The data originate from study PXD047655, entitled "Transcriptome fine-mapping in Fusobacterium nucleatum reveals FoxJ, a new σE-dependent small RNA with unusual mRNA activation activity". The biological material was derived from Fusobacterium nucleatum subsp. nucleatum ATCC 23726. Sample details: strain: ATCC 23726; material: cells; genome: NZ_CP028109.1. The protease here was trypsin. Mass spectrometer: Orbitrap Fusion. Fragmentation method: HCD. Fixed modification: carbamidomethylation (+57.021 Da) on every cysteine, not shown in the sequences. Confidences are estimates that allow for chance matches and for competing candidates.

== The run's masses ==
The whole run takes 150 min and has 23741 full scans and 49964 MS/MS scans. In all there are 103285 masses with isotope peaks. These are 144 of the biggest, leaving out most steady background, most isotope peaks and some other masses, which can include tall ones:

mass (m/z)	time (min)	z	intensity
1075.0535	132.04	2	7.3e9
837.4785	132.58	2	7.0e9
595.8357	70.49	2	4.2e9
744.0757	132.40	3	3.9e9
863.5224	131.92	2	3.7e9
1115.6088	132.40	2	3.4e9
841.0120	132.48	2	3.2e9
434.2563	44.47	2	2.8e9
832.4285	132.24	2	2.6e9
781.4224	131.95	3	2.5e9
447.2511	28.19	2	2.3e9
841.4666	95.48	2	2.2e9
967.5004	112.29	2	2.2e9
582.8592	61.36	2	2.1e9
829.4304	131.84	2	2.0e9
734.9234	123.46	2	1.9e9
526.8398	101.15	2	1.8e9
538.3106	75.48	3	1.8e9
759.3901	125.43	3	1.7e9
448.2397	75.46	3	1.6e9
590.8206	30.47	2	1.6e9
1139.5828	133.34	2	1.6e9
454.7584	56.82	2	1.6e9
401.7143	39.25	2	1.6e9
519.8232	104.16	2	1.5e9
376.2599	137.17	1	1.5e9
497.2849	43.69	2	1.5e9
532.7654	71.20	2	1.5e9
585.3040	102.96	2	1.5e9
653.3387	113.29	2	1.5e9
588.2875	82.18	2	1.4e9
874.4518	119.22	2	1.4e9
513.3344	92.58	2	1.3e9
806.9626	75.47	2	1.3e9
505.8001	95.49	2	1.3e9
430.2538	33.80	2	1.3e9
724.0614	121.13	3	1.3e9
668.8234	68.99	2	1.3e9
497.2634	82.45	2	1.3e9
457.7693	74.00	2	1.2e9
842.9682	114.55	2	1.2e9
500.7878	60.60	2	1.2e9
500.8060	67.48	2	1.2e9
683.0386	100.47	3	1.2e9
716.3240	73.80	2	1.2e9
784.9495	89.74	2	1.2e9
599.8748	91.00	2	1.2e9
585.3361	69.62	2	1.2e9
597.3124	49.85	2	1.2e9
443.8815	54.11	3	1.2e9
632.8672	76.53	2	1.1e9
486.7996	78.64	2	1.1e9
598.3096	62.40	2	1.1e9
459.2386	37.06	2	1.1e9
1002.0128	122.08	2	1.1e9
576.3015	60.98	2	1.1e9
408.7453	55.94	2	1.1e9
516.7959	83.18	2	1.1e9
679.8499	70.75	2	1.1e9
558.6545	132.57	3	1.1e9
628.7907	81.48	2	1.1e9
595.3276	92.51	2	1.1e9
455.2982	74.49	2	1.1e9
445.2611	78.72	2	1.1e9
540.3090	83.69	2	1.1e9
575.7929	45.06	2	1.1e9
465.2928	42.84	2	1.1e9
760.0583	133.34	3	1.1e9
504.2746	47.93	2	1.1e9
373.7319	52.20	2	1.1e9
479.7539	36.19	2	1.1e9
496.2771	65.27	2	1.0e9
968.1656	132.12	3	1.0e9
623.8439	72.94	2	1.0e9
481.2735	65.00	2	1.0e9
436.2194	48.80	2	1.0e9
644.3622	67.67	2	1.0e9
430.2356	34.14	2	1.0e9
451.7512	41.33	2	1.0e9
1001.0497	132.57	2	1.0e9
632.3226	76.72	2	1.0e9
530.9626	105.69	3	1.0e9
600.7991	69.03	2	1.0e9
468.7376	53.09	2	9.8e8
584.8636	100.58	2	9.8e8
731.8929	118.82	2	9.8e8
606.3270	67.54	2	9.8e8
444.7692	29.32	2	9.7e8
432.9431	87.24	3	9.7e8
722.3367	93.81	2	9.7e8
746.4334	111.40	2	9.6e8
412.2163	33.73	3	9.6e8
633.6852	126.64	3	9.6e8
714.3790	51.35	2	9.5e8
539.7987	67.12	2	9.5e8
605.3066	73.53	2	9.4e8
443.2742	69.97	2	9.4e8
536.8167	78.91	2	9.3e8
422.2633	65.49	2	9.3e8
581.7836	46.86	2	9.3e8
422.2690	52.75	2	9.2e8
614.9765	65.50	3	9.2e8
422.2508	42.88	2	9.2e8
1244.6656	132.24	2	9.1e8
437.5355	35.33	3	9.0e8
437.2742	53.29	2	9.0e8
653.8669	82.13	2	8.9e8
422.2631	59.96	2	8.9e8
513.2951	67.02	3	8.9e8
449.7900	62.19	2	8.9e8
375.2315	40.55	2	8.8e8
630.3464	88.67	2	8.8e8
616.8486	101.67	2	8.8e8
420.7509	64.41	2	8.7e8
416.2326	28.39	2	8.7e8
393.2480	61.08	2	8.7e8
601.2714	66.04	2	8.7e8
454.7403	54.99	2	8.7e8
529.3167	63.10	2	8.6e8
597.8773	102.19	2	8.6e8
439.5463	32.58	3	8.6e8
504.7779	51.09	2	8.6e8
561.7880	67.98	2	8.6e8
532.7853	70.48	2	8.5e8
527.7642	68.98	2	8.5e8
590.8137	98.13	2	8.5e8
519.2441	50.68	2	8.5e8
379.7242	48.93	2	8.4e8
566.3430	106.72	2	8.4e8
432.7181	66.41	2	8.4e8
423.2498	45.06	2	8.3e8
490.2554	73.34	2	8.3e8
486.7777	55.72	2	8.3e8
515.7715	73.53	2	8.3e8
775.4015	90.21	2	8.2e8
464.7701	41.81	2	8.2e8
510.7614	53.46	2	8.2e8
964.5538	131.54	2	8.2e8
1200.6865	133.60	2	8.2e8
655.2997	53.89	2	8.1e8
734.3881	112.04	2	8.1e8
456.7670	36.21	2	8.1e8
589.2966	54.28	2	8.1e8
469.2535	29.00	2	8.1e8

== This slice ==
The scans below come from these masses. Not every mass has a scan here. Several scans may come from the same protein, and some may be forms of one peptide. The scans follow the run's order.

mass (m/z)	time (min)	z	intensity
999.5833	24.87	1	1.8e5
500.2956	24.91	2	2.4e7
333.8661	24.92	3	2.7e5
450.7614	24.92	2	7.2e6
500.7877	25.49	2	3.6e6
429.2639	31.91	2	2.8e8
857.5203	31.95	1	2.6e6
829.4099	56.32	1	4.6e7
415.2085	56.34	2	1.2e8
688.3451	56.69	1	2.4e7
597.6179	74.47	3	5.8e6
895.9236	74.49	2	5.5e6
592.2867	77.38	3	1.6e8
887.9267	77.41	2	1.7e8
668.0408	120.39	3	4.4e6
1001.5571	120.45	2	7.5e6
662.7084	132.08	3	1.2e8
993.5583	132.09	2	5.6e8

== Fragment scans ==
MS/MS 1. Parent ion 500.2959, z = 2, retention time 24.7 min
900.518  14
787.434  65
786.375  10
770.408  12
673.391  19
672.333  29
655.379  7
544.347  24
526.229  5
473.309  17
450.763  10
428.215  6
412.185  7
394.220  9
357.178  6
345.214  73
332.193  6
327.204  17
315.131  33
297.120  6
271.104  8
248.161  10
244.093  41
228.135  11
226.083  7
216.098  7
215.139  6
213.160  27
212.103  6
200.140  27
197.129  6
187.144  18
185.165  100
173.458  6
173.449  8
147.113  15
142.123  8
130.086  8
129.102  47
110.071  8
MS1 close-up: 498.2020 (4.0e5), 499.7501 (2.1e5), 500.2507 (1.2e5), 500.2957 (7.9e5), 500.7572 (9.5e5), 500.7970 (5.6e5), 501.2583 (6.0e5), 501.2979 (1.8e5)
Peaks accounted for:
129.102	y1-H2O
130.086	y1-NH3
147.113	y1
185.165	a2
200.140	internal AK
213.160	b2
216.098	internal NE-CO
226.083	internal NE-H2O
228.135	internal LN
244.093	internal NE
248.161	y2
297.120	internal NEA-H2O
315.131	internal NEA
327.204	b3
345.214	y3
357.178	internal LNE
394.220	y7 2+
428.215	internal LNEA
450.763	y8 2+
473.309	y4
544.347	y5
655.379	b6
673.391	y6
770.408	y7-NH3
787.434	y7
900.518	y8
Candidates:
  VLNEAKPTK [99%]
From: SPFH/Band 7/PHB domain protein (HMPREF0397_1662, D5REM7)

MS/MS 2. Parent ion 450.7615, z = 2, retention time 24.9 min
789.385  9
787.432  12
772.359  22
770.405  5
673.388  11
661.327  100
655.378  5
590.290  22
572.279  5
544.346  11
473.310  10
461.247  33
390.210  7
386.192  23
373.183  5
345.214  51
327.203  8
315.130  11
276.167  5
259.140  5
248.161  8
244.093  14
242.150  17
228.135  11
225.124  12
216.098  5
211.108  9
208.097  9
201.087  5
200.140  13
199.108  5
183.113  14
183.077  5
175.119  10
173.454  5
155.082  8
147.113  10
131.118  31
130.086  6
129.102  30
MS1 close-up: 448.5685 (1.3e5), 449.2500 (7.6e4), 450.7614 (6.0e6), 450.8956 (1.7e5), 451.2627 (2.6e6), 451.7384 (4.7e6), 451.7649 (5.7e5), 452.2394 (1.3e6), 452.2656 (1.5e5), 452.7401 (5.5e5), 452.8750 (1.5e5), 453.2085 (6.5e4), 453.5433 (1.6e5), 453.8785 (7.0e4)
Compared with scan 1, the neutral mass is about 99.07 Da lighter. The two peak together, so the shorter may have broken off the longer in the ion source. The peaks in common include scan 1's y1, y2, y3, y4, y5, y6 and y7. Shifted by that mass: that scan's b3 to 228.135 (b2 here).
Peaks accounted for:
129.102	y1-H2O
130.086	y1-NH3
147.113	y1
200.140	a2
211.108	b2-NH3
228.135	b2
248.161	y2
315.130	internal NEA
327.203	y3-H2O
345.214	y3
473.310	y4
544.346	y5
655.378	y6-H2O
673.388	y6
770.405	y7-NH3
787.432	y7
Candidates:
  LNEAKPTK [99%]
From: SPFH/Band 7/PHB domain protein (HMPREF0397_1662, D5REM7)

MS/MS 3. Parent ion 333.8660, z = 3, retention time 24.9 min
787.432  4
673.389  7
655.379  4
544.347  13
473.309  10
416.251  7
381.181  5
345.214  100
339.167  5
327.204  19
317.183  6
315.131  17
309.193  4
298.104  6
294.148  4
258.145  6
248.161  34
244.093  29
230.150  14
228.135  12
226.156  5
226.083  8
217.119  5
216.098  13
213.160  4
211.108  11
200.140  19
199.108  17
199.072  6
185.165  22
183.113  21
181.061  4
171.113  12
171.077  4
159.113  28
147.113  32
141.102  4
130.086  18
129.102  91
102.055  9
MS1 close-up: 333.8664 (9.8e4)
Same neutral mass as scan 1, in a different charge state and at about the same time. Shared peaks include that scan's b6, y1, y2, y3, y4, y5, y6 and y7.
Peaks accounted for:
102.055	imm. E
129.102	y1-H2O
130.086	y1-NH3
147.113	y1
171.113	internal PT-CO
185.165	a2
199.108	internal PT
200.140	internal AK
213.160	b2
216.098	internal NE-CO
226.083	internal NE-H2O
226.156	internal KP
228.135	internal LN
230.150	y2-H2O
244.093	internal NE
248.161	y2
309.193	b3-H2O
315.131	internal NEA
327.204	b3
345.214	y3
473.309	y4
544.347	y5
655.379	b6
673.389	y6
787.432	y7
Candidates:
  VLNEAKPTK [99%]
From: SPFH/Band 7/PHB domain protein (HMPREF0397_1662, D5REM7)

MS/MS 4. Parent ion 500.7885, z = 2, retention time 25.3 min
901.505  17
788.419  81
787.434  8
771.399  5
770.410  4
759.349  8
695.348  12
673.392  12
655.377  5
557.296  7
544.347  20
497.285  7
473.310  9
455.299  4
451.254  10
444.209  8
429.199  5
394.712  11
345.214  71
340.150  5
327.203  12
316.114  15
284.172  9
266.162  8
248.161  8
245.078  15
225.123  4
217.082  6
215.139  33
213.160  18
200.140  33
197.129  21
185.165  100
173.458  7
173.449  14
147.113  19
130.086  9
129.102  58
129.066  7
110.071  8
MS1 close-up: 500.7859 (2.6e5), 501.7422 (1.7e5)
Relative to scan 1, this peptide measures about 0.99 Da heavier. The peaks in common include scan 1's b2, y1, y2, y3, y4, y5 and y6. Shifted by that mass, divided by the ion's charge: scan 1's y7 to 788.419, y7 2+ to 394.712, y8 to 901.505, y8 2+ to 451.254.
Peaks accounted for:
129.102	y1-H2O
130.086	y1-NH3
147.113	y1
185.165	a2
200.140	internal AK
213.160	b2
217.082	internal N[+0.9840]E-CO
245.078	internal N[+0.9840]E
248.161	y2
316.114	internal N[+0.9840]EA
327.203	y3-H2O
345.214	y3
394.712	y7 2+
429.199	internal LN[+0.9840]EA
444.209	internal N[+0.9840]EAK
451.254	y8 2+
455.299	y4-H2O
473.310	y4
544.347	y5
655.377	y6-H2O
673.392	y6
770.410	y7-H2O
788.419	y7
901.505	y8
Candidates:
  VLN[+0.9840]EAKPTK [99%]
From: SPFH/Band 7/PHB domain protein (HMPREF0397_1662, D5REM7)

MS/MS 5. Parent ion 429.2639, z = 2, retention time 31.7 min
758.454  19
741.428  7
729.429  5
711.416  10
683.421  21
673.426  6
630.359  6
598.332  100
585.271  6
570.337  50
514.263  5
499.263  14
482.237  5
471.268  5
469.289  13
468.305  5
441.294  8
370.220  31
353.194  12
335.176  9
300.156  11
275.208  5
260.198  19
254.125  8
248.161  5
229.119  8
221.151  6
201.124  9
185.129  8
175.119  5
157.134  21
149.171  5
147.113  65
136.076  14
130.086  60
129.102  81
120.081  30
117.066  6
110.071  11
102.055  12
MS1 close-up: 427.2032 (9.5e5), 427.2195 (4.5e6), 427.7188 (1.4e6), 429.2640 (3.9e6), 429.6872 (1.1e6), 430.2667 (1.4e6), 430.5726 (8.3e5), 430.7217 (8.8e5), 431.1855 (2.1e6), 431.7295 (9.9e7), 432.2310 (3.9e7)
Peaks accounted for:
102.055	imm. E
129.102	y1-H2O
130.086	y1-NH3
147.113	y1
201.124	internal VE-CO
229.119	internal VE
260.198	y2
353.194	b3-NH3
370.220	b3
441.294	a4
469.289	b4
499.263	internal NRVE
570.337	a5
598.332	b5
683.421	a6
711.416	b6
741.428	y6-NH3
758.454	y6
Candidates:
  VNRVELK [99%]
From: SPFH/Band 7/PHB domain protein (HMPREF0397_1662, D5REM7)

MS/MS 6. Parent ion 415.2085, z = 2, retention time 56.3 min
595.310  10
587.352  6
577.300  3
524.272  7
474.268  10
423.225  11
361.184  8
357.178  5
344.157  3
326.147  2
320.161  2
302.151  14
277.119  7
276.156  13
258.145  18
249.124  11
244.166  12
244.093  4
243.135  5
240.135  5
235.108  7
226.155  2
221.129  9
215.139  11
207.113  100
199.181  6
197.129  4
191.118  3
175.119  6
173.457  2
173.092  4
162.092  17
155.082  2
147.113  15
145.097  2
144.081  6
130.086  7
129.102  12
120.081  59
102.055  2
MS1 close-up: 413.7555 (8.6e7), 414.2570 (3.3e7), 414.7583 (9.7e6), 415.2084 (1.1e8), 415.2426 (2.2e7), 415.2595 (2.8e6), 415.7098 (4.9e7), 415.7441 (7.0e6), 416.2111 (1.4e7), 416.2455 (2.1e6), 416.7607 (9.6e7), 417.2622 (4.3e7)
Peaks accounted for:
102.055	imm. E
120.081	imm. F
129.102	y1-H2O
130.086	y1-NH3
145.097	internal AT-CO
147.113	y1
155.082	internal AT-H2O
173.092	internal AT
207.113	a2
221.129	internal TF-CO
235.108	b2
249.124	internal TF
258.145	y2-H2O
276.156	y2
277.119	internal FE
302.151	internal FAT-H2O
320.161	internal FAT
423.225	y3
524.272	y4
577.300	y5-H2O
595.310	y5
Candidates:
  SFATFEK [99%]
From: SPFH/Band 7/PHB domain protein (HMPREF0397_1662, D5REM7)

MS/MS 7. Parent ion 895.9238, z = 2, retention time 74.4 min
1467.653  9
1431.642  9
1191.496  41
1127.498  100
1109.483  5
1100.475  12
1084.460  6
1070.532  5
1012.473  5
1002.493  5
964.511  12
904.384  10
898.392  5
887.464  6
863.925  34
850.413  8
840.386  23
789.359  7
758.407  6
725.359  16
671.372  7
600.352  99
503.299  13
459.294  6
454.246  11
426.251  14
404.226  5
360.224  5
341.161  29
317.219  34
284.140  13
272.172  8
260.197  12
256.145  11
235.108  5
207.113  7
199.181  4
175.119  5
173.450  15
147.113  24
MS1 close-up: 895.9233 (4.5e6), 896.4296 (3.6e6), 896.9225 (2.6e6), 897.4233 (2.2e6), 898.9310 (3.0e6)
Peaks accounted for:
147.113	y1
256.145	internal PW-CO
260.197	y2
284.140	internal PW
317.219	y3
341.161	internal PWG
454.246	internal PWGI
503.299	y4
600.352	y5
725.359	b6-CH4SO
789.359	b6
840.386	b7-CH4SO
863.925	precursor-CH4SO 2+
887.464	y8
904.384	b7
1002.493	y9
1012.473	b9-CH4SO
1127.498	b10-CH4SO
1191.496	b10
1467.653	b13-CH4SO
Candidates:
  M[+15.9949]RQELDDATDPWGIK [99%]
From: SPFH/Band 7/PHB domain protein (HMPREF0397_1662, D5REM7)

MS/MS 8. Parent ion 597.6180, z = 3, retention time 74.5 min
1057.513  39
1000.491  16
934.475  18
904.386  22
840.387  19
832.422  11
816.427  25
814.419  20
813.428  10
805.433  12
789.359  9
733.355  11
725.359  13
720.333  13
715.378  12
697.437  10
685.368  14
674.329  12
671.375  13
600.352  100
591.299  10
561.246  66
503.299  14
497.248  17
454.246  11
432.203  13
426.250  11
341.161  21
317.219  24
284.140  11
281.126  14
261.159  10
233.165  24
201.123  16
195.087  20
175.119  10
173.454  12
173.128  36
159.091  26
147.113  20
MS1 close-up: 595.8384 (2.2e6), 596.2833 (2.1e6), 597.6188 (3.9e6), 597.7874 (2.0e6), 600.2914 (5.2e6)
Same neutral mass as scan 7, at another charge and at about the same time. The peaks in common include that scan's b6, b7, y1, y3, y4 and y5.
Peaks accounted for:
147.113	y1
159.091	imm. W
281.126	b4 2+
284.140	internal PW
317.219	y3
341.161	internal PWG
432.203	b3
454.246	internal PWGI
497.248	b4-CH4SO
503.299	y4
561.246	b4
600.352	y5
674.329	b5
715.378	y6
725.359	b6-CH4SO
789.359	b6
816.427	y7
840.387	b7-CH4SO
904.386	b7
Candidates:
  M[+15.9949]RQELDDATDPWGIK [99%]
From: SPFH/Band 7/PHB domain protein (HMPREF0397_1662, D5REM7)

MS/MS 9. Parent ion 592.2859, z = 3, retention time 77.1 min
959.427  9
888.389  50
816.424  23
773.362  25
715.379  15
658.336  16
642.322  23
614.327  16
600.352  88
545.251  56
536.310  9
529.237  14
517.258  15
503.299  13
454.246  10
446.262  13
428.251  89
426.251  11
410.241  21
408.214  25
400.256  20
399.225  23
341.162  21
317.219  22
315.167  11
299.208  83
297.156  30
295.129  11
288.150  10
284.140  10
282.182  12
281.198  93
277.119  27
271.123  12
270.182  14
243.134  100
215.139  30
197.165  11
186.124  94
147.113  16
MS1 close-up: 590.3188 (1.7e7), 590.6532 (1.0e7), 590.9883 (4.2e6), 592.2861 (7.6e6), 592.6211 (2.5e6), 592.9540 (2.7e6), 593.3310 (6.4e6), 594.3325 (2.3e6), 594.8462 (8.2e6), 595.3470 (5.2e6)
Against scan 8, this peptide measures about 16.00 Da lighter. Recurring here: that scan's y1, y3, y4, y5, y6 and y7. Moved by the same mass: that scan's b4 to 545.251, b5 to 658.336, b6 to 773.362, b7 to 888.389.
Peaks accounted for:
147.113	y1
271.123	b2-NH3
288.150	b2
299.208	y3-H2O
317.219	y3
341.162	internal PWG
454.246	internal PWGI
503.299	y4
517.258	a4
545.251	b4
600.352	y5
658.336	b5
715.379	y6
773.362	b6
816.424	y7
888.389	b7
959.427	b8
Candidates:
  MRQELDDATDPWGIK [99%]
From: SPFH/Band 7/PHB domain protein (HMPREF0397_1662, D5REM7)

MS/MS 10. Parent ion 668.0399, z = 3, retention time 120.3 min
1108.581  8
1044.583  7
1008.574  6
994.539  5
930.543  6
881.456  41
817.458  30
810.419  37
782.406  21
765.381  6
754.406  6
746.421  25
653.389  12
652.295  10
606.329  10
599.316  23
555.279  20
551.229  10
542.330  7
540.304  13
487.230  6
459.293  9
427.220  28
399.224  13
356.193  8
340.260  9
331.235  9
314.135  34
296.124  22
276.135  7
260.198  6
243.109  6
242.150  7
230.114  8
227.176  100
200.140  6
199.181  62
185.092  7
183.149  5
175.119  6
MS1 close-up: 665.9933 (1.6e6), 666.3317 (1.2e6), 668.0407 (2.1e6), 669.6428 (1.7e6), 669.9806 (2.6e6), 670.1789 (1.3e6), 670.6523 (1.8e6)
Peaks accounted for:
185.092	internal PS
199.181	a2
227.176	b2
242.150	internal IQ
243.109	internal QN
260.198	y2
276.135	internal AGF
296.124	internal PSE-H2O
314.135	internal PSE
331.235	y3
340.260	b3
356.193	internal IQN
427.220	internal IPSE
459.293	y4
542.330	y5-CH4SO
555.279	internal PSEIQ
606.329	y5
653.389	b6
746.421	y7-CH4SO
810.419	y7
817.458	y8-CH4SO
881.456	y8
930.543	y9-CH4SO
994.539	y9
1008.574	b9
1044.583	y10-CH4SO
1108.581	y10
Candidates:
  ILIPSEIQNLAGFM[+15.9949]QAIK [99%]
From: SPFH/Band 7/PHB domain protein (HMPREF0397_1662, D5REM7)

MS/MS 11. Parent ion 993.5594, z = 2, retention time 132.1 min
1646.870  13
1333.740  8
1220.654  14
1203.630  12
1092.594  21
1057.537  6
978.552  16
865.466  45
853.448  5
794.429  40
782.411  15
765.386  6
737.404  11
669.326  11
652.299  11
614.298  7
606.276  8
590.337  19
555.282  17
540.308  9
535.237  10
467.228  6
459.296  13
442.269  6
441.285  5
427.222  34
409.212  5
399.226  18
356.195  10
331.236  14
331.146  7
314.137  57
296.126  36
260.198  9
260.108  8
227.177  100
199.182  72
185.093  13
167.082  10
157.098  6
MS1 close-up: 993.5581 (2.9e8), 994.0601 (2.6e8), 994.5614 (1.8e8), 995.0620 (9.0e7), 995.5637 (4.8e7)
Compared with scan 10, the neutral mass is about 15.99 Da lighter. Shared peaks include that scan's b2, y2, y3 and y4. Moved by the same mass: scan 10's y5 to 590.337, y7 to 794.429, y8 to 865.466, y9 to 978.552, y10 to 1092.594.
Peaks accounted for:
157.098	internal PS-CO
167.082	internal PS-H2O
185.093	internal PS
199.182	a2
227.177	b2
260.108	internal MQ
260.198	y2
296.126	internal PSE-H2O
314.137	internal PSE
331.146	internal MQA
331.236	y3
356.195	internal IQN
427.222	internal IPSE
441.285	y4-H2O
442.269	y4-NH3
459.296	y4
555.282	internal PSEIQ
590.337	y5
669.326	internal PSEIQN
737.404	y6
794.429	y7
865.466	y8
978.552	y9
1092.594	y10
1203.630	y11-NH3
1220.654	y11
1333.740	y12
1646.870	y15
Candidates:
  ILIPSEIQNLAGFMQAIK [99%]
From: SPFH/Band 7/PHB domain protein (HMPREF0397_1662, D5REM7)

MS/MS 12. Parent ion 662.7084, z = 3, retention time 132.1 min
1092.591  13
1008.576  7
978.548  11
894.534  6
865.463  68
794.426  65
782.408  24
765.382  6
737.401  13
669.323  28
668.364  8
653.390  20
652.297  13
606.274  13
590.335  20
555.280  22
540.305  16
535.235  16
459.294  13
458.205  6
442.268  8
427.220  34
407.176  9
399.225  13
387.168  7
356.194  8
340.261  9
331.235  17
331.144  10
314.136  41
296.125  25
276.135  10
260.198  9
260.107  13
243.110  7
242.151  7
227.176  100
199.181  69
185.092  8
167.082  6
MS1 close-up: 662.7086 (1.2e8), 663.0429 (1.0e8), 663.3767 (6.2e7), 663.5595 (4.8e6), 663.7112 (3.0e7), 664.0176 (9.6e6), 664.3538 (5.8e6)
Same neutral mass as scan 11, at another charge and at about the same time. Shared peaks include that scan's y3, y4, y5, y6, y7, y8, y9 and y10.
Peaks accounted for:
167.082	internal PS-H2O
185.092	internal PS
199.181	a2
227.176	b2
242.151	internal IQ
243.110	internal QN
260.107	internal MQ
260.198	y2
276.135	internal AGF
296.125	internal PSE-H2O
314.136	internal PSE
331.144	internal MQA
331.235	y3
340.261	b3
356.194	internal IQN
407.176	internal FMQ
427.220	internal IPSE
442.268	y4-NH3
459.294	y4
555.280	internal PSEIQ
590.335	y5
653.390	b6
669.323	internal PSEIQN
737.401	y6
794.426	y7
865.463	y8
894.534	b8
978.548	y9
1008.576	b9
1092.591	y10
Candidates:
  ILIPSEIQNLAGFMQAIK [99%]
From: SPFH/Band 7/PHB domain protein (HMPREF0397_1662, D5REM7)

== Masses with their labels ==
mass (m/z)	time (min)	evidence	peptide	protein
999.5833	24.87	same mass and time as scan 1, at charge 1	VLNEAKPTK	SPFH/Band 7/PHB domain protein (D5REM7)
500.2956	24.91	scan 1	VLNEAKPTK	SPFH/Band 7/PHB domain protein (D5REM7)
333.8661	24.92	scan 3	VLNEAKPTK	SPFH/Band 7/PHB domain protein (D5REM7)
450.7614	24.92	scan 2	LNEAKPTK	SPFH/Band 7/PHB domain protein (D5REM7)
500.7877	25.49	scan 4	VLN[+0.9840]EAKPTK	SPFH/Band 7/PHB domain protein (D5REM7)
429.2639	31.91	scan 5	VNRVELK	SPFH/Band 7/PHB domain protein (D5REM7)
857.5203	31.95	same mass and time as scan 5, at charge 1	VNRVELK	SPFH/Band 7/PHB domain protein (D5REM7)
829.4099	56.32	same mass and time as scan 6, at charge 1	SFATFEK	SPFH/Band 7/PHB domain protein (D5REM7)
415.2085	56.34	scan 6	SFATFEK	SPFH/Band 7/PHB domain protein (D5REM7)
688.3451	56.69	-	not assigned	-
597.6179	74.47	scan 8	M[+15.9949]RQELDDATDPWGIK	SPFH/Band 7/PHB domain protein (D5REM7)
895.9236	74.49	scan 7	M[+15.9949]RQELDDATDPWGIK	SPFH/Band 7/PHB domain protein (D5REM7)
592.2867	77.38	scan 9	MRQELDDATDPWGIK	SPFH/Band 7/PHB domain protein (D5REM7)
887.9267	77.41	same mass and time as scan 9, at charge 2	MRQELDDATDPWGIK	SPFH/Band 7/PHB domain protein (D5REM7)
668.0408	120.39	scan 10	ILIPSEIQNLAGFM[+15.9949]QAIK	SPFH/Band 7/PHB domain protein (D5REM7)
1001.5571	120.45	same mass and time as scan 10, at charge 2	ILIPSEIQNLAGFM[+15.9949]QAIK	SPFH/Band 7/PHB domain protein (D5REM7)
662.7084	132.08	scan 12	ILIPSEIQNLAGFMQAIK	SPFH/Band 7/PHB domain protein (D5REM7)
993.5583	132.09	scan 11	ILIPSEIQNLAGFMQAIK	SPFH/Band 7/PHB domain protein (D5REM7)

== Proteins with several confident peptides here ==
- Scans 1, 2, 3, 4, 5, 6, 7, 8, 9, 10, 11 and 12: 6 peptides of SPFH/Band 7/PHB domain protein (HMPREF0397_1662, D5REM7). These scans cover residues 141-162, 244-252, 259-265 and 274-291 of its 294 residues.